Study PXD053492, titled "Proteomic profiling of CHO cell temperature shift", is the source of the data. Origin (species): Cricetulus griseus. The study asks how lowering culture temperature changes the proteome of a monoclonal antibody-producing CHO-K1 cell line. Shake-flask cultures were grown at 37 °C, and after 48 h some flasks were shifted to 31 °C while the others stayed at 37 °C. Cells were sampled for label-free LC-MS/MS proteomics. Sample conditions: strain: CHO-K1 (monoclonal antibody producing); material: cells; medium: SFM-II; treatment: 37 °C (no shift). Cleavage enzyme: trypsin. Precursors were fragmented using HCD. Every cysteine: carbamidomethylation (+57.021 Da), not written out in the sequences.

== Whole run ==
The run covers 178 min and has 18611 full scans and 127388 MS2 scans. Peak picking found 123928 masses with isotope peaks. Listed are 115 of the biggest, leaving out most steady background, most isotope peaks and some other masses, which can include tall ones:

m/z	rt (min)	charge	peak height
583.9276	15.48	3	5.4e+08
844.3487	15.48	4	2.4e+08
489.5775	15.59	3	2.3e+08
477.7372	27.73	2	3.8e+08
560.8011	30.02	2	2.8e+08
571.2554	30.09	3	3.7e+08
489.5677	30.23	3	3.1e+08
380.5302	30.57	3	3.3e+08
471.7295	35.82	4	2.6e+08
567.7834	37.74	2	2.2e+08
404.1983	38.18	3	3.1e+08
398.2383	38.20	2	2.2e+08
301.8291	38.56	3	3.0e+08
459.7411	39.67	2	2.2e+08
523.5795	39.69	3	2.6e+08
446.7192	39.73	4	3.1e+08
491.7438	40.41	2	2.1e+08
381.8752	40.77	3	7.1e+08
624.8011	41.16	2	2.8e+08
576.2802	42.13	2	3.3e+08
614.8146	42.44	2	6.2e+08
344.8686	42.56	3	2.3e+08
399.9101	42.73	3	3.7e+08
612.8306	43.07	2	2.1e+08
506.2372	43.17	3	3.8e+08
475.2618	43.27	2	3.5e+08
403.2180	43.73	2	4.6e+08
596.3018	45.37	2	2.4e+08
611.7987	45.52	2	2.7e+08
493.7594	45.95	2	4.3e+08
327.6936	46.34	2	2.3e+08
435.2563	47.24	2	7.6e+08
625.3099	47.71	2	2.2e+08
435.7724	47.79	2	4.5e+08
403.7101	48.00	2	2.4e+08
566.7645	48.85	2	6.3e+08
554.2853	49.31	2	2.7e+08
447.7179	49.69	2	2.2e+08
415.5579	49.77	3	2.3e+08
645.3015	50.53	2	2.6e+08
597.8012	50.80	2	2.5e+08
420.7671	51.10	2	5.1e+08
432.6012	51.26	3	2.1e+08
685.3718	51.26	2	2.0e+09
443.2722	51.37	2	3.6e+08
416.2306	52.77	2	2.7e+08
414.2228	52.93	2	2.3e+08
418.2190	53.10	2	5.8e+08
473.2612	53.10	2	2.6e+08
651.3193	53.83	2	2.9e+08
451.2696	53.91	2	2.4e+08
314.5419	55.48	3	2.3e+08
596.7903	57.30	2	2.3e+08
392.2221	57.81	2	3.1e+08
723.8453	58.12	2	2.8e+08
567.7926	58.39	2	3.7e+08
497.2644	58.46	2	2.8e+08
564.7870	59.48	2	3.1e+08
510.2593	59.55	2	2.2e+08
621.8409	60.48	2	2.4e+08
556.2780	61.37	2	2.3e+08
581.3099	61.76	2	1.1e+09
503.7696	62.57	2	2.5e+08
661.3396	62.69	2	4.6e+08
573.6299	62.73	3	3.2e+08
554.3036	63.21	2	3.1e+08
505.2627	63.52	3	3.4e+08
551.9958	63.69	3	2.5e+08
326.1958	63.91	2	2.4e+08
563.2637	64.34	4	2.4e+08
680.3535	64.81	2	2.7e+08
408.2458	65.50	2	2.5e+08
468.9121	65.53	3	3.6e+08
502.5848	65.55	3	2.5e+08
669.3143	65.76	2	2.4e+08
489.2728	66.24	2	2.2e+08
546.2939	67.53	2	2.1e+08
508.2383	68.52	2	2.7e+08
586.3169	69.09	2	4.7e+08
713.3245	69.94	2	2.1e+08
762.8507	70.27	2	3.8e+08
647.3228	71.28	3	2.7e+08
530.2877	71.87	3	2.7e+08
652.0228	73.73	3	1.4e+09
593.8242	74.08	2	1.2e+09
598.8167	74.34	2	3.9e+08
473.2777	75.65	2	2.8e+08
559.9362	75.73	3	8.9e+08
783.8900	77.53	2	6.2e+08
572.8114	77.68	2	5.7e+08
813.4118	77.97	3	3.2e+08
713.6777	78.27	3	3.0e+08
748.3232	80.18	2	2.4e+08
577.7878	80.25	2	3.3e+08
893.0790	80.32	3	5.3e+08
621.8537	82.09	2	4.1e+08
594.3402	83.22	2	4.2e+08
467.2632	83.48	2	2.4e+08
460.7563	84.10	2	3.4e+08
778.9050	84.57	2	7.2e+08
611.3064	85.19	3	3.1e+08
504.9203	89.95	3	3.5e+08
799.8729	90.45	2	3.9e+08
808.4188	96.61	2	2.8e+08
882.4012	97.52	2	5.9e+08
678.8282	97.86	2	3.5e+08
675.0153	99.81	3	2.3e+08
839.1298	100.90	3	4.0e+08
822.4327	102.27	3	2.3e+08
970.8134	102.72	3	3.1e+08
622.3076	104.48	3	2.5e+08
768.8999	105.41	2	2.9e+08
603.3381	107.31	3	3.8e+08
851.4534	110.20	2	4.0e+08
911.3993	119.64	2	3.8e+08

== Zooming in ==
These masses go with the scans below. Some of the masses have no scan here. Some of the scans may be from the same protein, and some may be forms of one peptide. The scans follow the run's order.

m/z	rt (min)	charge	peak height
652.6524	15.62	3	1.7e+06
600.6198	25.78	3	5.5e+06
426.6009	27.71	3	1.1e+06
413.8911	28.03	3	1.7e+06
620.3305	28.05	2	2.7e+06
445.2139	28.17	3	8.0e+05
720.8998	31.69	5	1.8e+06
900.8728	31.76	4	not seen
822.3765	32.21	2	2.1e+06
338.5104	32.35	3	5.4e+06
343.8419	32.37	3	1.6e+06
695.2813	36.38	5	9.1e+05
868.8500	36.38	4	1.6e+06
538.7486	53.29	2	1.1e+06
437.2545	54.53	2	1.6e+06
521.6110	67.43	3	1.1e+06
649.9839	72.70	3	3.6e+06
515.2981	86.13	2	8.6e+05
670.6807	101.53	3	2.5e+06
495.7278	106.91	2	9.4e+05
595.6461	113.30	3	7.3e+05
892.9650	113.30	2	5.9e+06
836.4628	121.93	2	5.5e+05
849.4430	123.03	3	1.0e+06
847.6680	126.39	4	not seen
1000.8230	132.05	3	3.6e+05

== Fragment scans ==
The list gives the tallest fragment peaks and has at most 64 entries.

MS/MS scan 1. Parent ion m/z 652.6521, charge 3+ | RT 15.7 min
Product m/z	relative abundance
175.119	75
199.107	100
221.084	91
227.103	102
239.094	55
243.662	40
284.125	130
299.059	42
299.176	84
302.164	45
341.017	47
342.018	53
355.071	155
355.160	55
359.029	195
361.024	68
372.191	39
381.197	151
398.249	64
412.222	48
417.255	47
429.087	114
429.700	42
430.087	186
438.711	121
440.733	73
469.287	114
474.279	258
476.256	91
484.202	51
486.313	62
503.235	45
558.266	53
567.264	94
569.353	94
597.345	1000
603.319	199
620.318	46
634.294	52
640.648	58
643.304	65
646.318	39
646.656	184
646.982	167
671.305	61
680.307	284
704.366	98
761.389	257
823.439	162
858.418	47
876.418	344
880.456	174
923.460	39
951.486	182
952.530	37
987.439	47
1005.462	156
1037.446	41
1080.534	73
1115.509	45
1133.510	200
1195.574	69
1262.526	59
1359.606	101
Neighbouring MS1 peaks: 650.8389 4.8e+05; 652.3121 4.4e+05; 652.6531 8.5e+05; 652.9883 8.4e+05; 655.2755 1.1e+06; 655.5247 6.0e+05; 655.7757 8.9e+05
Peak identities: y1+ +R 175.119 | y4+ +GGK 417.255 | y5+ +G 474.279 | y6+ +E 603.319 | y6++ 302.164 | y7+ +T 704.366 | y8+ +G 761.389 | y8++ 381.197 | y9+ +D 876.418 | y9++ 438.711 | y10+ +E 1005.462 | y10++ 503.235 | y12+ +GA 1133.510 | y12++ 567.264 | y14+ +PE 1359.606 | y14++ 680.307 | b3+ +RLQ 398.249 | b4+ +A 469.287 | b5+ +Q 597.345 | b5++ 299.176 | b7+ +PE 823.439 | b7++ 412.222 | b8+ +G 880.456 | b8++ 440.733 | b9+ +A 951.486 | b9++ 476.256 | b10+ +E 1080.534 | b11+ +D 1195.574 | y8-H2O++ 372.191 | y9-H2O+ 858.418 | y9-H2O++ 429.700 | y10-H2O+ 987.439 | y12-H2O+ 1115.509 | y14-H2O++ 671.305 | a5+ 569.353 | precursor-H2O+++ 646.656 | precursor-NH3+++ 646.982 | internal PE-CO 199.107 | internal PE 227.103 | internal PEG 284.125 | internal QPE 355.160 | internal PEGAE 484.202
Best match: RLQAQPEGAEDGTEGGGKR
ID confidence: 99%
Alternative assignments: nothing close
From: tRNA (cytosine(34)-C(5))-methyltransferase (Nsun2, A0A8C2LF44)

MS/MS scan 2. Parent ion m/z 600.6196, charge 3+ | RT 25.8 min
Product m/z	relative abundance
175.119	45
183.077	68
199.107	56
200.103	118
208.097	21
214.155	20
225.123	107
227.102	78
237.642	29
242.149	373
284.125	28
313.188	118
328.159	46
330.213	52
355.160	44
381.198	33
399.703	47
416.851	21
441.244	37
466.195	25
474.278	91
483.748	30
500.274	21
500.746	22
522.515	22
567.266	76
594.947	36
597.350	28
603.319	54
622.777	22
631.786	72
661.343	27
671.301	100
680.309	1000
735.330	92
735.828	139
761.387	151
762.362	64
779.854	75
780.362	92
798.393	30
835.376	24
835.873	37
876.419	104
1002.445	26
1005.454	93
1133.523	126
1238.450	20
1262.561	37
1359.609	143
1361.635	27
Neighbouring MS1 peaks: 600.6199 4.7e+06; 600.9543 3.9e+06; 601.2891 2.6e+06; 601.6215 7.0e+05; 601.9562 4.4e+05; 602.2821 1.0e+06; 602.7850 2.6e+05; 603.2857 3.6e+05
Compared with scan 1, this peptide measures about 156.10 Da lighter. Shared peaks include that scan's y8+, y8++, y9+, y10+, y12+, y12++, y14+ and y14++. Shifted by that mass: scan 1's b3+ to 242.149 (b2+ here), b4+ to 313.188 (b3+ here), b5+ to 441.244 (b4+ here).
Peak identities: y1+ +R 175.119 | y5+ 474.278 | y5++ 237.642 | y6+ +E 603.319 | y8+ +GT 761.387 | y8++ 381.198 | y9+ +D 876.419 | y10+ +E 1005.454 | y12+ +GA 1133.523 | y12++ 567.266 | y13+ +E 1262.561 | y13++ 631.786 | y14+ +P 1359.609 | y14++ 680.309 | y16++ +AQ 779.854 | b2+ +LQ 242.149 | b3+ +A 313.188 | b4+ +Q 441.244 | y13-H2O++ 622.777 | y14-H2O++ 671.301 | y15-H2O++ 735.330 | y15-NH3++ 735.828 | y17-NH3++ 835.376 | b2-NH3+ 225.123 | a2+ 214.155 | precursor-NH3+++ 594.947 | internal PE-CO 199.107 | internal QA 200.103 | internal PE 227.102 | internal PEG 284.125 | internal QAQ 328.159 | internal QPE 355.160 | y16++ 13C 780.362 | y17-NH3++ 13C 835.873
Best match: LQAQPEGAEDGTEGGGKR
ID confidence: 99%
Alternative assignments: nothing close
From: tRNA (cytosine(34)-C(5))-methyltransferase (Nsun2, A0A8C2LF44)

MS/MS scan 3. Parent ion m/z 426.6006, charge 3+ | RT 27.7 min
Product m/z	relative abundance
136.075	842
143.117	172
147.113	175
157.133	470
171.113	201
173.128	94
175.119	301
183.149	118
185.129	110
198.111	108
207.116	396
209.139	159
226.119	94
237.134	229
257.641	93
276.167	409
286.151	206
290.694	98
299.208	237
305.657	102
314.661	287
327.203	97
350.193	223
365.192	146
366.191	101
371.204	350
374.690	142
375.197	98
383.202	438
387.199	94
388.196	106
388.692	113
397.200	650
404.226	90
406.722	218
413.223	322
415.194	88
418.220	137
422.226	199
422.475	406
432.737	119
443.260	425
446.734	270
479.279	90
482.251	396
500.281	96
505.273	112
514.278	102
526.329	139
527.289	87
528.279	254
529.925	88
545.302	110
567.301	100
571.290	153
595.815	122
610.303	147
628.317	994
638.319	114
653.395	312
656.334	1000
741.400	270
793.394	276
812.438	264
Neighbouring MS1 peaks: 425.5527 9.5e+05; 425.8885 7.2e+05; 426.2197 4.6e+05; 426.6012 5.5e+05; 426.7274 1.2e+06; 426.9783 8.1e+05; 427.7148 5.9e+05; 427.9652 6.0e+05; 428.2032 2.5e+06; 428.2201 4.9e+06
Peak identities: y1+ +K 147.113 | y4+ +PQA 443.260 | y6+ +PL 653.395 | y6++ 327.203 | b5+ 526.329
Best match: KKPTAVPLPQAK
ID confidence: 90%
Alternative assignments: nothing close
From: Translocation protein SEC63 homolog (A0A8C2MZU6)
Looks chimeric with: ERELQHVALGGTHTR (4+, m/z 426.73): y1+ 175.119 | y2+ 276.167 | b2+ 286.151 | y3+ 413.223 | b3+ 415.194 | b4+ 528.279 | y5+ 571.290 | y6+ 628.317 | b5+ 656.334 | y7+ 741.400 | b6+ 793.394 | y8+ 812.438

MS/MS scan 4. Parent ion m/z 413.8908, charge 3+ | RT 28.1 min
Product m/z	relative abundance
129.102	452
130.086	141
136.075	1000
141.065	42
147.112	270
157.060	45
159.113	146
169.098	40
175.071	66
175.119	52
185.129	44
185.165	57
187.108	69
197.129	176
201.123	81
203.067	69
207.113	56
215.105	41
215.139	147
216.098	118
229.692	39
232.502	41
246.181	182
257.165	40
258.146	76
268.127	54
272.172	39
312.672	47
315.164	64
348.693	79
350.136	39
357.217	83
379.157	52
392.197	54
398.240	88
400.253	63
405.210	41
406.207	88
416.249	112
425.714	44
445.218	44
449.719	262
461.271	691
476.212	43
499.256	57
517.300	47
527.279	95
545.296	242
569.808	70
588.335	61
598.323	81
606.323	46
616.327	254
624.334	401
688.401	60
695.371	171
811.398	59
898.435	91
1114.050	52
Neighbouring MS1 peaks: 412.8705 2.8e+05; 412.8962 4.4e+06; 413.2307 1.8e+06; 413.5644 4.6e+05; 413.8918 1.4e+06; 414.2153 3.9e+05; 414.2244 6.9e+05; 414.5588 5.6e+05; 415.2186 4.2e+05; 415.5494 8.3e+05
Peak identities: y1+ +K 147.112 | y2+ +V 246.181 | y4+ +SQ 461.271 | y5+ +Y 624.334 | y5++ 312.672 | y6+ +A 695.371 | b4+ 416.249 | b5+ +E 545.296 | b6+ +A 616.327 | y1-H2O+ 129.102 | y1-NH3+ 130.086 | y3-NH3+ 357.217 | y5-H2O+ 606.323 | b4-H2O+ 398.240 | b5-H2O+ 527.279 | b6-H2O+ 598.323 | a5+ 517.300 | a6+ 588.335 | internal SS-H2O 157.060 | internal SS 175.071 | internal LS 201.123 | internal SQ 216.098 | internal SQV 315.164 | Y immonium 136.075
Best match: KLSSEAYSQVK
ID confidence: 99%
Alternative assignments: nothing close
From: tRNA (cytosine(34)-C(5))-methyltransferase (Nsun2, A0A8C2LF44)

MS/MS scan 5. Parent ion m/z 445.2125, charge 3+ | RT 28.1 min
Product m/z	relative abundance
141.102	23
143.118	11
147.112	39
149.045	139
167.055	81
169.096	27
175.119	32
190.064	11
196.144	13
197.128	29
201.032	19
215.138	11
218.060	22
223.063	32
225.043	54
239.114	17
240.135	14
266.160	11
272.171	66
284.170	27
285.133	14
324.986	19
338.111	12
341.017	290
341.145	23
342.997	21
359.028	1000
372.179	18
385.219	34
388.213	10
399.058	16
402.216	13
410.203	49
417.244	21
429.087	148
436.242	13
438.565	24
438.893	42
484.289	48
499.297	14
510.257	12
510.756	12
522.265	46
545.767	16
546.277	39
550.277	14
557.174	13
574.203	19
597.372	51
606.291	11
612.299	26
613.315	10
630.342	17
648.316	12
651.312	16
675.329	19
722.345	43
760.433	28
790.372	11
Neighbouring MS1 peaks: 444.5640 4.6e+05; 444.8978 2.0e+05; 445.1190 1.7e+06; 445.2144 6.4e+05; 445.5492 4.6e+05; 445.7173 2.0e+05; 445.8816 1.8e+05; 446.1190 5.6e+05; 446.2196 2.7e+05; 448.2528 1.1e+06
Peak identities: y1+ +K 147.112 | y2+ +H 284.170 | y3+ +T 385.219 | y4+ +V 484.289 | y5+ +L 597.372 | y6+ +Y 760.433 | b2+ +GC 218.060 | b5+ +NNQ 574.203 | y2-H2O+ 266.160 | y7-NH3++ 436.242 | y9-NH3++ 550.277 | b5-NH3+ 557.174 | a2+ 190.064
Best match: GCNNQYLVTHK
ID confidence: 90%
Alternative assignments: nothing close
From: Hexosyltransferase (B3galt6, G3I413)

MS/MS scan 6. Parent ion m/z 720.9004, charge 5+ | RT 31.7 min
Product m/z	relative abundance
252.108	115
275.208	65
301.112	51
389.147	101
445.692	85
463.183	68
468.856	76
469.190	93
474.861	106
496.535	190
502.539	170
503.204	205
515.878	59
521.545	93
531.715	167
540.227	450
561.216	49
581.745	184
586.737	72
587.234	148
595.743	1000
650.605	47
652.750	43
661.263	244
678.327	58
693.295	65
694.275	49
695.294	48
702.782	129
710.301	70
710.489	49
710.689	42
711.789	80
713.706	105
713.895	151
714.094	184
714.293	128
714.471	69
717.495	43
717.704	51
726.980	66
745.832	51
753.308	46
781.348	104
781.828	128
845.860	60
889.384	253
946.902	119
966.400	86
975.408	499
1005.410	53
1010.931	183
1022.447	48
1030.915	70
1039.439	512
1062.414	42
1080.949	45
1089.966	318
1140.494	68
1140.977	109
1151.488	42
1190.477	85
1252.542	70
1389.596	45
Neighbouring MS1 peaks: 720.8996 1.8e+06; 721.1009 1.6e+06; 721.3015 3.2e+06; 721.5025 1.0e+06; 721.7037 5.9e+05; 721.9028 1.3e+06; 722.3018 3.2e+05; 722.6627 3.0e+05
Peak identities: y2+ +KK 275.208 | y5+ +CNE 678.327 | y8+ +NTE 1022.447 | y9+ +E 1151.488 | y10+ +T 1252.542 | y11+ +H 1389.596 | y11++ 695.294 | y12++ +T 745.832 | y13++ +A 781.348 | y14++ +E 845.860 | y15++ +S 889.384 | y16++ +D 946.902 | y17++ +G 975.408 | y17+++ 650.605 | y18++ +A 1010.931 | y19++ +G 1039.439 | y19+++ 693.295 | y20++ +T 1089.966 | y20+++ 726.980 | y21++ +T 1140.494 | b2+ +NH 252.108 | b5+ +GDH 561.216 | b7++ +SE 389.147 | b8++ +L 445.692 | b9+ +D 1005.410 | b9++ 503.204 | b10+ +G 1062.414 | b10++ 531.715 | b11+ +Q 1190.477 | b11++ 595.743 | b12++ +M 661.263 | b13++ +T 711.789 | b13+++ 474.861 | y17-H2O++ 966.400 | y19-NH3++ 1030.915 | y20-H2O++ 1080.949 | b11-H2O++ 586.737 | b11-NH3++ 587.234 | b12-NH3++ 652.750 | b13-H2O++ 702.782 | b14-H2O++ 753.308 | b15-H2O++ 781.828 | precursor-NH3^5 717.495 | internal DGQ 301.112
Best match: NHGDHSELDGQMTTGAGDSEATHTENTECNEKK
ID confidence: 99%
Alternative assignments: nothing close
From: tRNA (cytosine(34)-C(5))-methyltransferase (Nsun2, A0A8C2LF44)

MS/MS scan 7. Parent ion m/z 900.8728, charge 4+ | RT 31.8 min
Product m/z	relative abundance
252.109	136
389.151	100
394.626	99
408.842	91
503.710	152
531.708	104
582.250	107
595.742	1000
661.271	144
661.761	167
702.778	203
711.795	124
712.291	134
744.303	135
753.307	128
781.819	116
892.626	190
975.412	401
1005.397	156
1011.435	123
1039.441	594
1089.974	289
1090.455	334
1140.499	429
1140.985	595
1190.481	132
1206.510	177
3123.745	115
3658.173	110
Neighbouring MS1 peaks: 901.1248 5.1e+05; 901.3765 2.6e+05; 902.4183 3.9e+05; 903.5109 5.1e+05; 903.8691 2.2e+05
Same neutral mass as scan 6, at another charge and at about the same time. The peaks in common include scan 6's b11+, b11++, b12++, b13++, y17++, y19++, y20++ and y21++.
Peak identities: y17++ 975.412 | y19++ +GA 1039.441 | y20++ +T 1089.974 | y21++ +T 1140.499 | b2+ +NH 252.109 | b7++ 389.151 | b9+ +LD 1005.397 | b10++ +G 531.708 | b11+ +Q 1190.481 | b11++ 595.742 | b12++ +M 661.271 | b13++ +T 711.795 | b13-H2O++ 702.778 | b14-H2O++ 753.307 | b15-H2O++ 781.819 | b13++ 13C 712.291
Best match: NHGDHSELDGQMTTGAGDSEATHTENTECNEKK
ID confidence: 90%
Alternative assignments: nothing close
From: tRNA (cytosine(34)-C(5))-methyltransferase (Nsun2, A0A8C2LF44)

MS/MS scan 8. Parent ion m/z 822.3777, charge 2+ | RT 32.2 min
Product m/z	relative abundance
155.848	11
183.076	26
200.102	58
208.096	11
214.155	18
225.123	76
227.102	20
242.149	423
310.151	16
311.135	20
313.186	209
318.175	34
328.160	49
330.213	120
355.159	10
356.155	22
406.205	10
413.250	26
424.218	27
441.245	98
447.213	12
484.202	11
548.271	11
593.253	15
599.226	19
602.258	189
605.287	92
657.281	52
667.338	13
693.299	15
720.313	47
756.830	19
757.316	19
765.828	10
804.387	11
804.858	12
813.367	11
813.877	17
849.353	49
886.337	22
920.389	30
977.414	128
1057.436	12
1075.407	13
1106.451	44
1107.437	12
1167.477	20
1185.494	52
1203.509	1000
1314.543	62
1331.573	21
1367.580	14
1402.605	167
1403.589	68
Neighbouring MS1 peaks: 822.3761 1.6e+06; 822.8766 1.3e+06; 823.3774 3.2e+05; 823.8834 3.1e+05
Relative to scan 2, this peptide measures about 156.10 Da lighter. Recurring here: that scan's b2+, b3+ and b4+. Moved by the same mass: that scan's y5+ to 318.175 (y4+ here), y6+ to 447.213 (y5+ here), y8+ to 605.287 (y7+ here), y9+ to 720.313 (y8+ here), y10+ to 849.353 (y9+ here).
Peak identities: y4+ 318.175 | y5+ +E 447.213 | y6+ +T 548.271 | y7+ +G 605.287 | y8+ +D 720.313 | y9+ +E 849.353 | y10+ +A 920.389 | y11+ +G 977.414 | y12+ +E 1106.451 | y13+ +P 1203.509 | y13++ 602.258 | y14+ +Q 1331.573 | y15+ +A 1402.605 | y16++ +Q 765.828 | b2+ +LQ 242.149 | b3+ +A 313.186 | b4+ +Q 441.245 | b6+ +PE 667.338 | y13-H2O+ 1185.494 | y13-H2O++ 593.253 | y14-NH3+ 1314.543 | y14-H2O++ 657.281 | y15-NH3++ 693.299 | y16-H2O++ 756.830 | y16-NH3++ 757.316 | b2-NH3+ 225.123 | b4-NH3+ 424.218 | a2+ 214.155 | a4+ 413.250 | precursor-H2O++ 813.367 | internal QA 200.102 | internal PE 227.102 | internal QAQ 328.160 | internal QPE 355.159 | internal PEGAE 484.202 | internal PEGAED 599.226
Best match: LQAQPEGAEDGTEGGGK
ID confidence: 99%
Alternative assignments: nothing close
From: tRNA (cytosine(34)-C(5))-methyltransferase (Nsun2, A0A8C2LF44)

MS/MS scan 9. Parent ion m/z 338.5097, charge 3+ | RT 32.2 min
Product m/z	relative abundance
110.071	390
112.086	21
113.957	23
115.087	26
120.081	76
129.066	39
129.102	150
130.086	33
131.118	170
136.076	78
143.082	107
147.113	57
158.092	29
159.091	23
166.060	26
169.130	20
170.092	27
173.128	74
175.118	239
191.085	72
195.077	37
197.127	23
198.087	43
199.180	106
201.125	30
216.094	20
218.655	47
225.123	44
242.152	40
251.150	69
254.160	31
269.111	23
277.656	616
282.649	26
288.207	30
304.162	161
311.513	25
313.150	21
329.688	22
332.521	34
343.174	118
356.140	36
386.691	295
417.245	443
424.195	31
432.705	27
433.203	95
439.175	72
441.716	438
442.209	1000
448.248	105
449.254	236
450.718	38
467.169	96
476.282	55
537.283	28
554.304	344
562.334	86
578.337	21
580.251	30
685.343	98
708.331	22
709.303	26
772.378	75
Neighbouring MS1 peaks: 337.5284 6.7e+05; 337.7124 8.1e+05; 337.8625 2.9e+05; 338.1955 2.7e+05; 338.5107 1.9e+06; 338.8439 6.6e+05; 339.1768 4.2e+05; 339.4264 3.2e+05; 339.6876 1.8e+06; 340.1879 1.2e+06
Peak identities: y1+ +R 175.118 | y2+ +E 304.162 | y3+ +L 417.245 | y4+ +H 554.304 | y4++ 277.656 | y5+ +M 685.343 | y5++ 343.174 | y6+ +S 772.378 | y6++ 386.691 | y7++ +Q 450.718 | b2+ +LQ 242.152 | y1-NH3+ 158.092 | y4-NH3+ 537.283 | y7-H2O++ 441.716 | b2-NH3+ 225.123 | b4-H2O+ 442.209 | b5-NH3+ 580.251 | internal HL 251.150 | internal SMH 356.140 | H immonium 110.071 | R-NH3 immonium 112.086
Best match: LQSMHLER
ID confidence: 99%
Alternative assignments: nothing close
From: tRNA (cytosine(34)-C(5))-methyltransferase (Nsun2, A0A8C2LF44)

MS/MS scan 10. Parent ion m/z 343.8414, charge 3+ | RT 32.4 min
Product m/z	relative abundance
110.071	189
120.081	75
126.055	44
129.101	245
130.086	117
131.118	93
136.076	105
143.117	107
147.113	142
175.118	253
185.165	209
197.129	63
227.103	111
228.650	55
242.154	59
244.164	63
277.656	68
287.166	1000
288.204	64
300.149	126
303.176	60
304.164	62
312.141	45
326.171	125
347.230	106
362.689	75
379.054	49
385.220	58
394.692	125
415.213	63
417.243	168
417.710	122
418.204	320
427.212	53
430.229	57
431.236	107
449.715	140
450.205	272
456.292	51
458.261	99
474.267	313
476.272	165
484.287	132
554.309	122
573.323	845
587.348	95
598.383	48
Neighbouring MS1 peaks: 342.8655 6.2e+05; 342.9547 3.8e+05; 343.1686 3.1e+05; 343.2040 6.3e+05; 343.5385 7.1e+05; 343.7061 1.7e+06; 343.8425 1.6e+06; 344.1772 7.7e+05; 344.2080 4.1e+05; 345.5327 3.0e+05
Relative to scan 9, the neutral mass is about 16.00 Da heavier. Shared peaks include scan 9's b2+, y1+, y2+, y3+, y4+ and y4++. Shifted by that mass, divided by the ion's charge: that scan's y6++ to 394.692.
Peak identities: y1+ +R 175.118 | y2+ +E 304.164 | y3+ +L 417.243 | y4+ +H 554.309 | y4++ 277.656 | y6++ +SM(+15.99) 394.692 | b2+ +LQ 242.154 | y7-H2O++ 449.715 | y7-NH3++ 450.205 | H immonium 110.071
Best match: LQSM(+15.99)HLER
ID confidence: 99%
Alternative assignments: nothing close
From: tRNA (cytosine(34)-C(5))-methyltransferase (Nsun2, A0A8C2LF44)

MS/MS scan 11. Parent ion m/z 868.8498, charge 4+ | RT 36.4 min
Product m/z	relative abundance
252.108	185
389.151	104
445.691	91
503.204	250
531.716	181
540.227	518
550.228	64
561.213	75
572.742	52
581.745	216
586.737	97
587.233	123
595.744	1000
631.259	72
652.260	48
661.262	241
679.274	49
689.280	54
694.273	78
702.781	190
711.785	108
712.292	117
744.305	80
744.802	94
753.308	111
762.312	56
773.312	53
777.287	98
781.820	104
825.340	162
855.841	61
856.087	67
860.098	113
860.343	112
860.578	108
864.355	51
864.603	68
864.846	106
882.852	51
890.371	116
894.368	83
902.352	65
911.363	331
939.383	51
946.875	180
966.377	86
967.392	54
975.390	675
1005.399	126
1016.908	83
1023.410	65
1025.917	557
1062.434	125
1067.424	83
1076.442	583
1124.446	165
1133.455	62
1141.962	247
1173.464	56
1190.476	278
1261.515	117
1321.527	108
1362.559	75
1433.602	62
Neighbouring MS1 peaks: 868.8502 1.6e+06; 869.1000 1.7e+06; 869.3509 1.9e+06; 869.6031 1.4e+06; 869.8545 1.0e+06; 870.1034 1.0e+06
Against scan 7, this peptide measures about 128.09 Da lighter. The peaks in common include that scan's b2+, b7++, b9+, b10++, b11+, b11++, b12++ and b13++. Shifted by that mass, divided by the ion's charge: that scan's y17++ to 911.363 (y16++ here), y19++ to 975.390 (y18++ here), y20++ to 1025.917 (y19++ here), y21++ to 1076.442 (y20++ here).
Peak identities: y4+ 550.228 | y5+ +E 679.274 | y7+ +NT 894.368 | y8+ +E 1023.410 | y9+ +T 1124.446 | y10+ +H 1261.515 | y10++ 631.259 | y11+ +T 1362.559 | y12+ +A 1433.602 | y13++ +E 781.820 | y14++ +S 825.340 | y15++ +D 882.852 | y16++ +G 911.363 | y17++ +A 946.875 | y18++ +G 975.390 | y19++ +T 1025.917 | y20++ +T 1076.442 | y21++ +M 1141.962 | b2+ +NH 252.108 | b5+ +GDH 561.213 | b7+ +SE 777.287 | b7++ 389.151 | b8+ +L 890.371 | b8++ 445.691 | b9+ +D 1005.399 | b9++ 503.204 | b10+ +G 1062.434 | b10++ 531.716 | b11+ +Q 1190.476 | b11++ 595.744 | b12+ +M 1321.527 | b12++ 661.262 | b13++ +T 711.785 | b14++ +T 762.312 | b25+++ 860.343 | y13-NH3++ 773.312 | y16-H2O++ 902.352 | y18-H2O++ 966.377 | y19-H2O++ 1016.908 | y20-H2O++ 1067.424 | y21-NH3++ 1133.455 | b11-NH3+ 1173.464 | b11-H2O++ 586.737 | b11-NH3++ 587.233 | b12-H2O++ 652.260 | b13-H2O++ 702.781 | b14-H2O++ 753.308 | precursor-H2O++++ 864.355 | precursor-NH3++++ 864.603 | b13++ 13C 712.292 | precursor-NH3++++ 13C 864.846
Best match: NHGDHSELDGQMTTGAGDSEATHTENTECNEK
ID confidence: 99%
Alternative assignments: nothing close
From: tRNA (cytosine(34)-C(5))-methyltransferase (Nsun2, A0A8C2LF44)

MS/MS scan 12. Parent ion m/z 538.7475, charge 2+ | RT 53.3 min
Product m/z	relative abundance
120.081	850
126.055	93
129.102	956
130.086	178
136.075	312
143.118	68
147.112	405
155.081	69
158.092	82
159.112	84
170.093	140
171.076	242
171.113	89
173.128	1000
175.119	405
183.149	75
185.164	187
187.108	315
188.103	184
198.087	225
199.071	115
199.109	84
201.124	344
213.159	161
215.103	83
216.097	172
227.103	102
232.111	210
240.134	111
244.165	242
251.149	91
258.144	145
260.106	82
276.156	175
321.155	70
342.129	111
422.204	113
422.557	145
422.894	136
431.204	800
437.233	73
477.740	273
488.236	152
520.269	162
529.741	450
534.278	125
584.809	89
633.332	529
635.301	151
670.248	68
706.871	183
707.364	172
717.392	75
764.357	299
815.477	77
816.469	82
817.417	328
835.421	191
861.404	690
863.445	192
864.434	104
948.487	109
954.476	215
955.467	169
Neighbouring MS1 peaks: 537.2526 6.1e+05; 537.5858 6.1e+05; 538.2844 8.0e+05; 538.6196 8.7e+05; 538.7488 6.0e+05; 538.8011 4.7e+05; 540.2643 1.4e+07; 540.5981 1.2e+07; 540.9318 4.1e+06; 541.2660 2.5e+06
Peak identities: y1+ +K 147.112 | y2+ +E 276.156 | y5+ +DML 635.301 | y6+ +E 764.357 | y7+ +P 861.404 | y7++ 431.204 | b2+ +QS 216.097 | y1-H2O+ 129.102 | y1-NH3+ 130.086 | y2-H2O+ 258.144 | y7-H2O++ 422.204 | b2-H2O+ 198.087 | b2-NH3+ 199.071 | b6-H2O+ 670.248 | a2+ 188.103 | precursor-H2O++ 529.741 | internal PED 342.129
Best match: QSPEDMLEK
ID confidence: 99%
Alternative assignments: nothing close
From: Hexosyltransferase (B3galt6, G3I413)

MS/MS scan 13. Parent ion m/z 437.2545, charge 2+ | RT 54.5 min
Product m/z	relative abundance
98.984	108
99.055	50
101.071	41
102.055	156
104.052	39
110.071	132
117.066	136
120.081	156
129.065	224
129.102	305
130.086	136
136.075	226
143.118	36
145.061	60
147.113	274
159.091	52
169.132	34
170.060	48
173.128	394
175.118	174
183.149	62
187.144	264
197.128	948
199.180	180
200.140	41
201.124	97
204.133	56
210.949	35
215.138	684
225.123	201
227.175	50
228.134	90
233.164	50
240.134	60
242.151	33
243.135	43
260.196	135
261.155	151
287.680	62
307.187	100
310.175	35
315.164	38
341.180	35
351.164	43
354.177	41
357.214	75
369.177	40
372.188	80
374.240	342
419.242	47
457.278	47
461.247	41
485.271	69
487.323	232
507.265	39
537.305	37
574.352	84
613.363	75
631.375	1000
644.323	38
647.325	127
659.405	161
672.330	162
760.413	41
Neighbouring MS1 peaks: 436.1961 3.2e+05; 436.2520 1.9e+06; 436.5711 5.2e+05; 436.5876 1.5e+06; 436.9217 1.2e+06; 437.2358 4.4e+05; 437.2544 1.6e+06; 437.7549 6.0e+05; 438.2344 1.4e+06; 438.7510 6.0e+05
Peak identities: y1+ +K 147.113 | y2+ +L 260.196 | y3+ +N 374.240 | y4+ +I 487.323 | y5+ +S 574.352 | y5++ 287.680 | y6+ +G 631.375 | b2+ +EI 243.135 | y1-H2O+ 129.102 | y1-NH3+ 130.086 | y3-NH3+ 357.214 | y6-H2O+ 613.363 | y6-H2O++ 307.187 | b2-H2O+ 225.123 | b4-H2O+ 369.177 | a1+ 102.055 | a2+ 215.138 | internal GS-CO 117.066 | internal GS 145.061 | internal SI-CO 173.128 | internal IN-CO 200.140 | internal SI 201.124 | internal IN 228.134 | internal SIN 315.164 | internal GSIN 372.188
Best match: EIGSINLK
ID confidence: 99%
Alternative assignments: nothing close
From: Translocation protein SEC63 homolog (A0A8C2MZU6)

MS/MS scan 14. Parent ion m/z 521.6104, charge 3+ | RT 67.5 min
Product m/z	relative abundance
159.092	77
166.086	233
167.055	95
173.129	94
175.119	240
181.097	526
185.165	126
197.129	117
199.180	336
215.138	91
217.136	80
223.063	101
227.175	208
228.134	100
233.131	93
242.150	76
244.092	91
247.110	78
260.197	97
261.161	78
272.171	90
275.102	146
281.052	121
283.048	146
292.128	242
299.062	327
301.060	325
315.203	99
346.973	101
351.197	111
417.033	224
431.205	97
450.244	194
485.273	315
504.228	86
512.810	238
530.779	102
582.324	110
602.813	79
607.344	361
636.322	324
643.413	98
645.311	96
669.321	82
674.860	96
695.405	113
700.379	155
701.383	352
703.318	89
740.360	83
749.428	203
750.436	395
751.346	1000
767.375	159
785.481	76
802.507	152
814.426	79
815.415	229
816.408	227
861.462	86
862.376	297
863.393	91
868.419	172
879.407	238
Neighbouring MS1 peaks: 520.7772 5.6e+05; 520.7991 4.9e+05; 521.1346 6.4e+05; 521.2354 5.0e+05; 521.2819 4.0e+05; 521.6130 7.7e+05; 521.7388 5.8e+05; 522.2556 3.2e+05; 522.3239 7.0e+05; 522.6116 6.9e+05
Peak identities: y2+ +LK 260.197 | y5+ +PYS 607.344 | y6+ +C 767.375 | y7+ +T 868.419 | b4+ 485.273 | b5+ +P 582.324 | b6+ +L 695.405 | y9-H2O++ 530.779
Best match: KNELPLTCPYSLK
ID confidence: 90%
Alternative assignments: nothing close
From: Translocation protein SEC63 homolog (A0A8C2MZU6)

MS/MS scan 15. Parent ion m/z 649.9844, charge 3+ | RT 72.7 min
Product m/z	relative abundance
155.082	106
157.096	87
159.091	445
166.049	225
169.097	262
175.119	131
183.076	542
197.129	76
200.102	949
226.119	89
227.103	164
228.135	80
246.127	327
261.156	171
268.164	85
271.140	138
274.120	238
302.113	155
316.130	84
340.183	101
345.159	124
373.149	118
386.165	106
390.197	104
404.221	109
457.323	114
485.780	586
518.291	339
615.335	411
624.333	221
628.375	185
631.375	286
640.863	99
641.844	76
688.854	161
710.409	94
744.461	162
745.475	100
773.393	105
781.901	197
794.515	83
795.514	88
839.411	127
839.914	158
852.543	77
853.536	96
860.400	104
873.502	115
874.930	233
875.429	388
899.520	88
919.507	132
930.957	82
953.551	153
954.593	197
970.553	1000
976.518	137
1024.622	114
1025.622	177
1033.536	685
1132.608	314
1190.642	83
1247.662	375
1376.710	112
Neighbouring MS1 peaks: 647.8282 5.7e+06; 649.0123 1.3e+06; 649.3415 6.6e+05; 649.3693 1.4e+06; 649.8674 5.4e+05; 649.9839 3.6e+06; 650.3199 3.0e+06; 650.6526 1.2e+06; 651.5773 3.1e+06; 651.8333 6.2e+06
Peak identities: y2+ +NK 261.156 | y3+ +E 390.197 | y4+ +K 518.291 | y5+ +I 631.375 | y6+ +I 744.461 | y7+ +E 873.502 | y8+ +P 970.553 | y8++ 485.780 | y10+ +GY 1190.642 | y11+ +G 1247.662 | y11++ 624.333 | y12+ +E 1376.710 | y12++ 688.854 | y13++ +W 781.901 | y14++ +D 839.411 | y15++ +A 874.930 | b2+ +AQ 200.102 | b3+ +A 271.140 | b4+ +D 386.165 | y11-H2O++ 615.335 | y13-NH3++ 773.393 | b2-NH3+ 183.076 | internal PE 227.103 | internal DW-CO 274.120 | internal DW 302.113 | internal WE 316.130 | internal ADW 373.149 | internal PEIIKE 710.409 | W immonium 159.091 | y14++ 13C 839.914 | y15++ 13C 875.429
Best match: AQADWEGGYPEIIKENK
ID confidence: 99%
Alternative assignments: nothing close
From: tRNA (cytosine(34)-C(5))-methyltransferase (Nsun2, A0A8C2LF44)

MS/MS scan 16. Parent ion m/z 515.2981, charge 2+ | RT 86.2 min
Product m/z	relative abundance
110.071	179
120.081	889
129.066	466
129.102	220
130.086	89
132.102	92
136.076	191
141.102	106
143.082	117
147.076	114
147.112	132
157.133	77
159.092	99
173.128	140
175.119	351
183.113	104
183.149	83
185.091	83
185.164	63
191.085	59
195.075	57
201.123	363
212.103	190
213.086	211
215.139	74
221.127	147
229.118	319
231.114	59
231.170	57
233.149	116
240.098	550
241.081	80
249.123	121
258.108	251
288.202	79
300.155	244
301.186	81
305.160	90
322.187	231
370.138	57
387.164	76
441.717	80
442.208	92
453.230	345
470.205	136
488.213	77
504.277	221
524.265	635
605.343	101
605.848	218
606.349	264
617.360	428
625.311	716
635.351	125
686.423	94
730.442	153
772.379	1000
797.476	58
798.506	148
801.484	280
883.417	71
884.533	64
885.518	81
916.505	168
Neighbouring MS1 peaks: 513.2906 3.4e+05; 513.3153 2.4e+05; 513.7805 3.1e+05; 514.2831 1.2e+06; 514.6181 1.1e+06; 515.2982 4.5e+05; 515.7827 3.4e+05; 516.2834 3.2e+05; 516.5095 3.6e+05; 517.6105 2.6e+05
Peak identities: y1+ +R 175.119 | y2+ +L 288.202 | y4+ +SE 504.277 | y5+ +L 617.360 | y6+ +L 730.442 | y7+ +A 801.484 | y8+ +D 916.505 | b2+ +LD 229.118 | b3+ +A 300.155 | a2+ 201.123
Best match: LDALLSELR
ID confidence: 99%
Alternative assignments: nothing close
From: Hexosyltransferase (B3galt6, G3I413)

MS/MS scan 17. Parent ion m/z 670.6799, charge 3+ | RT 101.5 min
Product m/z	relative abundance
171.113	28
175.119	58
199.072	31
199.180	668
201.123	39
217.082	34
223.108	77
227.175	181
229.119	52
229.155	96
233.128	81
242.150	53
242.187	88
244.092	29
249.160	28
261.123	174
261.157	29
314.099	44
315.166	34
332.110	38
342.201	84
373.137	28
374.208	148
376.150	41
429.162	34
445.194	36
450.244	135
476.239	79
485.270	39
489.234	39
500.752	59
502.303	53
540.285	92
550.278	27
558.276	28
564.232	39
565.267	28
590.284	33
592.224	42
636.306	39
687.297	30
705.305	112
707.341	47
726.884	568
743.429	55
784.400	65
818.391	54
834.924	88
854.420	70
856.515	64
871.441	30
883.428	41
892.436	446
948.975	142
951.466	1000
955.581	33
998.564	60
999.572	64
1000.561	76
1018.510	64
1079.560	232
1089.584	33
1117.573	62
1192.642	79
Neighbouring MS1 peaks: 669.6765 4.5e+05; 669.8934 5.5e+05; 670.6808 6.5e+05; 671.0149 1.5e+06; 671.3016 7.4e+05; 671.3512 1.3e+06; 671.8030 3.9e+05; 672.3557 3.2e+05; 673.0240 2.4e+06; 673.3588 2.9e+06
Peak identities: y1+ +R 175.119 | y3+ +FQ 450.244 | y4+ +D 565.267 | y5+ +A 636.306 | y6+ +A 707.341 | y7+ +F 854.420 | y8+ +P 951.466 | y8++ 476.239 | y9+ +K 1079.560 | y9++ 540.285 | y10+ +L 1192.642 | y12++ +PY 726.884 | y13++ +D 784.400 | y14++ +T 834.924 | y15++ +D 892.436 | y16++ +L 948.975 | b2+ +LL 227.175 | b3+ +D 342.201 | b5+ +TD 558.276 | b7+ +PY 818.391 | y15-H2O++ 883.428 | a2+ 199.180 | internal DT-H2O 199.072 | internal LD-CO 201.123 | internal DT 217.082 | internal LD 229.119 | internal PY-CO 233.128 | internal LK 242.187 | internal PY 261.123 | internal DTD-H2O 314.099 | internal DTD 332.110 | internal PYL 374.208 | internal DPY 376.150 | internal DTDP 429.162 | internal LDTD 445.194 | internal DPYL 489.234 | internal PYLK 502.303
Best match: LLDTDPYLKPFAADFQR
ID confidence: 99%
Alternative assignments: nothing close
From: 1,4-alpha-glucan-branching enzyme (Gbe1, A0A8C2N4G8)

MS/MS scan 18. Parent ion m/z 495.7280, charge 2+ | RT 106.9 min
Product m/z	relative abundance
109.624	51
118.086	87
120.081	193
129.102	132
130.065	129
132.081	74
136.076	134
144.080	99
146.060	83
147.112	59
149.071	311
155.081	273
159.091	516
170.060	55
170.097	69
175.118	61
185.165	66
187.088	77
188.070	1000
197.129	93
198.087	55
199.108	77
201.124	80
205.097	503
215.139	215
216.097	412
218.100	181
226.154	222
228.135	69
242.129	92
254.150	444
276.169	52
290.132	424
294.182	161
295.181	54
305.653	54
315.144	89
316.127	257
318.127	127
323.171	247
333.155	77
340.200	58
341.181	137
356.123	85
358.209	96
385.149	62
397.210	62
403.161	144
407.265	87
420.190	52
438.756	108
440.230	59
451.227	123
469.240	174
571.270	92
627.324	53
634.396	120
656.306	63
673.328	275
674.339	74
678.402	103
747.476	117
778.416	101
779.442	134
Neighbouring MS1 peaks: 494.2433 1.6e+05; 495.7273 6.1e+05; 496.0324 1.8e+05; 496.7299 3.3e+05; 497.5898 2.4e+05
Peak identities: y1+ +W 205.097 | y2+ +Q 333.155 | y3+ +S 420.190 | y6+ +PGV 673.328 | b2+ +WM 318.127 | b5+ +PGV 571.270 | y1-H2O+ 187.088 | y2-H2O+ 315.144 | y2-NH3+ 316.127 | y3-NH3+ 403.161 | y6-NH3+ 656.306 | a2+ 290.132 | internal PGV 254.150 | internal PGVS 341.181 | internal PGVSQ 469.240 | W immonium 159.091
Best match: WMPGVSQW
ID confidence: 95%
Alternative assignments: nothing close
From: tRNA (cytosine(34)-C(5))-methyltransferase (Nsun2, A0A8C2LF44)

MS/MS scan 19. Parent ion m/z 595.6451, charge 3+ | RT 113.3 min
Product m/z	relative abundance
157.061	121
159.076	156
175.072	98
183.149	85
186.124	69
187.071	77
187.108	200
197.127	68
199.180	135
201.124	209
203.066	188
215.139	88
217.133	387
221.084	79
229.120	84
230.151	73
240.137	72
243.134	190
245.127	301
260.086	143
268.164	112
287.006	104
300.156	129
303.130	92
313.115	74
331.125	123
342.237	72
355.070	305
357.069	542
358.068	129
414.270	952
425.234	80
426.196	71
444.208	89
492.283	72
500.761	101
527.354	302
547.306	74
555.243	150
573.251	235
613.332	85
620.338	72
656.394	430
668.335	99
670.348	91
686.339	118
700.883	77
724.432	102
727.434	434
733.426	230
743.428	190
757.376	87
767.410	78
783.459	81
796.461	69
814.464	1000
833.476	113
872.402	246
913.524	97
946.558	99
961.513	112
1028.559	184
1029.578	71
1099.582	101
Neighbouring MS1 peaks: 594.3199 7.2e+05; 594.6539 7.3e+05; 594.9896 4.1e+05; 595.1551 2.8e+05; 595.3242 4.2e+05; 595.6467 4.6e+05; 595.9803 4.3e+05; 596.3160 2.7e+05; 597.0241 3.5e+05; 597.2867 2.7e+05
Peak identities: y4+ 414.270 | y5+ +L 527.354 | y6+ +E 656.394 | y7+ +A 727.434 | y8+ +S 814.464 | y9+ +V 913.524 | y10+ +D 1028.559 | b2+ +SD 203.066 | b3+ +G 260.086 | b4+ +A 331.125 | b5+ +L 444.208 | b6+ +E 573.251 | b7+ +L 686.339 | b8+ +A 757.376 | b9+ +D 872.402 | y8-H2O+ 796.461 | b4-H2O+ 313.115 | b5-H2O+ 426.196 | b6-H2O+ 555.243 | a2+ 175.072 | a4+ 303.130 | internal SA 159.076 | internal AD 187.071 | internal VS 187.108 | internal LE-CO 215.139 | internal LE 243.134 | internal LPG 268.164 | internal LAD 300.156
Best match: SDGALELADVSAELPGLK
ID confidence: 99%
Alternative assignments: nothing close
From: tRNA (cytosine(34)-C(5))-methyltransferase (Nsun2, A0A8C2LF44)

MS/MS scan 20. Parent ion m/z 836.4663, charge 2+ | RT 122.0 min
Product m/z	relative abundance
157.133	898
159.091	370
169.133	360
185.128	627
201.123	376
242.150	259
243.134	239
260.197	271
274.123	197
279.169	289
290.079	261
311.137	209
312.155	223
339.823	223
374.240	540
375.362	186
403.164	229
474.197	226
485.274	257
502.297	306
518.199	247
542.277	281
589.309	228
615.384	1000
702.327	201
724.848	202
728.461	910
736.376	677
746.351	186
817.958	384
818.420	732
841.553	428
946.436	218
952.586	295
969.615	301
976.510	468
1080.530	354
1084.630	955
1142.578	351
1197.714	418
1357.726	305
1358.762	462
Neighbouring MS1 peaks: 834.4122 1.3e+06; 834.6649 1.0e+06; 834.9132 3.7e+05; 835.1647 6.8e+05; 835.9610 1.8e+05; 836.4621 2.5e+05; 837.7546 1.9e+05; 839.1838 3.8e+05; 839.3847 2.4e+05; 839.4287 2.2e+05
Peak identities: y2+ +LK 260.197 | y3+ +N 374.240 | y4+ +Q 502.297 | y5+ +L 615.384 | y6+ +L 728.461 | y7+ +L 841.553 | y8+ +Q 969.615 | y9+ +D 1084.630 | y10+ +L 1197.714 | y11+ +C 1357.726 | b2+ +AL 185.128 | b4+ +EC 474.197 | y4-NH3+ 485.274 | y8-NH3+ 952.586 | a2+ 157.133 | internal QL 242.150 | internal LE 243.134 | internal CL 274.123 | internal EC 290.079 | internal LEC 403.164
Best match: ALECLDQLLLQNLK picked at isotope +1
ID confidence: 90%
Alternative assignments: nothing close
From: Condensin-2 complex subunit D3 (Ncapd3, A0A9J7FXK2)

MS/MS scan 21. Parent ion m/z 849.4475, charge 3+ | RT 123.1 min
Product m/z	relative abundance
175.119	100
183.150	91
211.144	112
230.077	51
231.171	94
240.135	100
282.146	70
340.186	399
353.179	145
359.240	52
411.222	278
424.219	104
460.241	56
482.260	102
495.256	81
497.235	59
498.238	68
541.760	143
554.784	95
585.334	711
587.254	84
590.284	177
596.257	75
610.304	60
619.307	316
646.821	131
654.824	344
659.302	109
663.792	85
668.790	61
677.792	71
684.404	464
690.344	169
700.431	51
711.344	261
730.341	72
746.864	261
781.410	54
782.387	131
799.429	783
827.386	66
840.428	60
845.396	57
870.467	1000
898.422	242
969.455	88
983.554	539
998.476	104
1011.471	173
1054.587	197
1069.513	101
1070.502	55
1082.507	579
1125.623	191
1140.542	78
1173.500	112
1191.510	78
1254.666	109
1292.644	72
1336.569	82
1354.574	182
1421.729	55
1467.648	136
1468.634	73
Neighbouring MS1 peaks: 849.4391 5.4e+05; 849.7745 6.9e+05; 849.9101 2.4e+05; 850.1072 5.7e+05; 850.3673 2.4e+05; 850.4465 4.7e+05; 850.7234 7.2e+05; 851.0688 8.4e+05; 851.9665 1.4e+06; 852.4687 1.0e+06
Peak identities: y1+ +R 175.119 | y3+ +LA 359.240 | y5+ +PE 585.334 | y6+ +V 684.404 | y7+ +D 799.429 | y8+ +A 870.467 | y9+ +L 983.554 | y10+ +A 1054.587 | y11+ +A 1125.623 | y12+ +E 1254.666 | b3+ +(+42.01)-AAP 282.146 | b4+ +A 353.179 | b5+ +A 424.219 | b6+ +A 495.256 | b11+ 1011.471 | b12+ +A 1082.507 | b12++ 541.760 | b13++ +P 590.284 | b14+ +L 1292.644 | b14++ 646.821 | b15++ +E 711.344 | b16++ +A 746.864 | b17++ +A 782.387 | y7-H2O+ 781.410 | b11-H2O++ 497.235 | internal PL-CO 183.150 | internal PL 211.144 | internal APA 240.135 | internal PLE 340.186 | internal EAPL 411.222 | internal PLEAA 482.260
Best match: (+42.01)-AAPAAADKGSEAPLEAALADVPELAR
ID confidence: 90%
Alternative assignments: nothing close
From: 1,4-alpha-glucan-branching enzyme (Gbe1, A0A8C2N4G8)

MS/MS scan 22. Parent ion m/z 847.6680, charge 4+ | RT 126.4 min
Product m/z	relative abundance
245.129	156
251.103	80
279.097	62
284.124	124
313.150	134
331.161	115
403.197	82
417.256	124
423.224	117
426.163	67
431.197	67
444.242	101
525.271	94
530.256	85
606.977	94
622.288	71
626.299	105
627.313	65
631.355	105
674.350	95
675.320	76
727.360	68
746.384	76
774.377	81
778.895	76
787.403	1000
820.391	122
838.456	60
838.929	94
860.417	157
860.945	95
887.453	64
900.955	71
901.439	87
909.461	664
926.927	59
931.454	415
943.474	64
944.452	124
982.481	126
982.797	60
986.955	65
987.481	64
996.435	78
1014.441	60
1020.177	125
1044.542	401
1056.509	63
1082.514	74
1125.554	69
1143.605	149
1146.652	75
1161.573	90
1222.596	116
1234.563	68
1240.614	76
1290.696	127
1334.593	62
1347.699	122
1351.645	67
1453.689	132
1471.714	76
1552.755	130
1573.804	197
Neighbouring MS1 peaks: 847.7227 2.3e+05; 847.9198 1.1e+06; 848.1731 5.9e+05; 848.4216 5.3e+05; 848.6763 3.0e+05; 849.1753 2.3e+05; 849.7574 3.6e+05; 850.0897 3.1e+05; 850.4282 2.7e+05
Peak identities: y3+ +NKR 417.256 | y5+ +VD 631.355 | y6+ +D 746.384 | y7+ +N 860.417 | y8+ +A 931.454 | y9+ +I 1044.542 | y10+ +V 1143.605 | y11+ +F 1290.696 | y12+ +G 1347.699 | y12++ 674.350 | y14+ +PE 1573.804 | y14++ 787.403 | y14+++ 525.271 | y15++ +F 860.945 | y16++ +P 909.461 | y20++ 1125.554 | y21+++ +A 774.377 | y24++ +MLH 1351.645 | y24+++ 901.439 | y25+++ +E 944.452 | b3+ +TTQ 331.161 | b4+ +L 444.242 | b11++ 627.313 | b13+ +MS 1471.714 | y14-NH3++ 778.895 | y16-NH3++ 900.955 | b3-H2O+ 313.150 | b13-H2O+ 1453.689 | b14-H2O+ 1552.755 | internal PF 245.129 | internal PEG 284.124 | internal PEGFV 530.256
Best match: TTQLIEMLHADMSVPFPEGFVIANDVDNKR
ID confidence: 99%
Alternative assignments: nothing close
From: tRNA (cytosine(34)-C(5))-methyltransferase (Nsun2, A0A8C2LF44)

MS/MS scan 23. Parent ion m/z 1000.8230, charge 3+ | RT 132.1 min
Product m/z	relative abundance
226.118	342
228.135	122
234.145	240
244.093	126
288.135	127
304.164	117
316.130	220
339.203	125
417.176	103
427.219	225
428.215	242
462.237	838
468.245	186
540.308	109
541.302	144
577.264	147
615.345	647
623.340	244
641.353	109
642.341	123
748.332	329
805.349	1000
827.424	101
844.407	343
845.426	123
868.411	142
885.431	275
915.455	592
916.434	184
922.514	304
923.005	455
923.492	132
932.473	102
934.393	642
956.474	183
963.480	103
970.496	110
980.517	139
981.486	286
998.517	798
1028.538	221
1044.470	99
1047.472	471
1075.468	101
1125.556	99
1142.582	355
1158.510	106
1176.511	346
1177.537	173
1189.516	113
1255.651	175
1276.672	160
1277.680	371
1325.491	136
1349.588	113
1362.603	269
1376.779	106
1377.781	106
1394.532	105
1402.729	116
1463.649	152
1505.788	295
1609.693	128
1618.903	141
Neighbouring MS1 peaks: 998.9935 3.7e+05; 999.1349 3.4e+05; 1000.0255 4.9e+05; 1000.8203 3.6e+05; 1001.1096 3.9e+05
Peak identities: y2+ +SK 234.145 | y4+ +PM 462.237 | y5+ +D 577.264 | y7+ +GN 748.332 | y8+ +G 805.349 | y9+ +E 934.393 | y10+ +L 1047.472 | y11+ +E 1176.511 | y12+ +W 1362.603 | y13+ +T 1463.649 | b4+ 428.215 | b5+ +L 541.302 | b6+ +T 642.341 | b8+ +EN 885.431 | b9+ +I 998.517 | y11-H2O+ 1158.510 | b8-NH3+ 868.411 | b9-H2O+ 980.517 | b9-NH3+ 981.486 | internal NL 228.135 | internal EN 244.093 | internal TW 288.135 | internal WE 316.130 | internal TWE 417.176 | internal PITD 427.219 | internal PITDLT 641.353
Best match: IAENLTENIPITDLTWELEGGNDPMSK
ID confidence: 99%
Alternative assignments: nothing close
From: Nucleolar protein 8 (Nol8, G3HP25)

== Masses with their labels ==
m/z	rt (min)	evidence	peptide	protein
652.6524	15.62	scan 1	RLQAQPEGAEDGTEGGGKR	Nsun2
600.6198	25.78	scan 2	LQAQPEGAEDGTEGGGKR	Nsun2
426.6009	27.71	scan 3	KKPTAVPLPQAK	Translocation protein SEC63 homolog (A0A8C2MZU6)
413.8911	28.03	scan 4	KLSSEAYSQVK	Nsun2
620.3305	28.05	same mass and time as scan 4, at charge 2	KLSSEAYSQVK	Nsun2
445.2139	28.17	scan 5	GCNNQYLVTHK	B3galt6
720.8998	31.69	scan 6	NHGDHSELDGQMTTGAGDSEATHTENTECNEKK	Nsun2
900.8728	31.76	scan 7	NHGDHSELDGQMTTGAGDSEATHTENTECNEKK	Nsun2
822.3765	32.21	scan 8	LQAQPEGAEDGTEGGGK	Nsun2
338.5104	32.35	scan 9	LQSMHLER	Nsun2
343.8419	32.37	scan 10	LQSM(+15.99)HLER	Nsun2
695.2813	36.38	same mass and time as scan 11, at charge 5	NHGDHSELDGQMTTGAGDSEATHTENTECNEK	Nsun2
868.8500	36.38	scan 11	NHGDHSELDGQMTTGAGDSEATHTENTECNEK	Nsun2
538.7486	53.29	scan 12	QSPEDMLEK	B3galt6
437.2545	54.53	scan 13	EIGSINLK	Translocation protein SEC63 homolog (A0A8C2MZU6)
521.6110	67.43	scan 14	KNELPLTCPYSLK	Translocation protein SEC63 homolog (A0A8C2MZU6)
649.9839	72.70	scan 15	AQADWEGGYPEIIKENK	Nsun2
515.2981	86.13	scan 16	LDALLSELR	B3galt6
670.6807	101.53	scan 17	LLDTDPYLKPFAADFQR	Gbe1
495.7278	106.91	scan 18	WMPGVSQW	Nsun2
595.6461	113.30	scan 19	SDGALELADVSAELPGLK	Nsun2
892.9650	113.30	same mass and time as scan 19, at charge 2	SDGALELADVSAELPGLK	Nsun2
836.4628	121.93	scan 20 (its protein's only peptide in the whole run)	ALECLDQLLLQNLK picked at isotope +1	Ncapd3 (rests on one peptide)
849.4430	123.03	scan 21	(+42.01)-AAPAAADKGSEAPLEAALADVPELAR	Gbe1
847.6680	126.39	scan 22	TTQLIEMLHADMSVPFPEGFVIANDVDNKR	Nsun2
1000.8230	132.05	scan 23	IAENLTENIPITDLTWELEGGNDPMSK	Nol8

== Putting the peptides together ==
- Scans 1, 2, 4, 6, 7, 8, 9, 10, 11, 15, 18, 19 and 22: 11 peptides of tRNA (cytosine(34)-C(5))-methyltransferase (Nsun2, A0A8C2LF44). These scans cover residues 9-44, 189-218, 337-362, 399-406, 462-494 and 636-646 of its 754 residues.
- Scans 3, 13 and 14: 3 peptides of Translocation protein SEC63 homolog (A0A8C2MZU6). These scans cover residues 280-300 and 534-545 of its 760 residues.
- Scans 5, 12 and 16: 3 peptides of Hexosyltransferase (B3galt6, G3I413). These scans cover residues 159-167 and 266-285 of its 325 residues.
- Scans 17 and 21: 2 peptides of 1,4-alpha-glucan-branching enzyme (Gbe1, A0A8C2N4G8). These scans cover residues 2-44 of its 698 residues.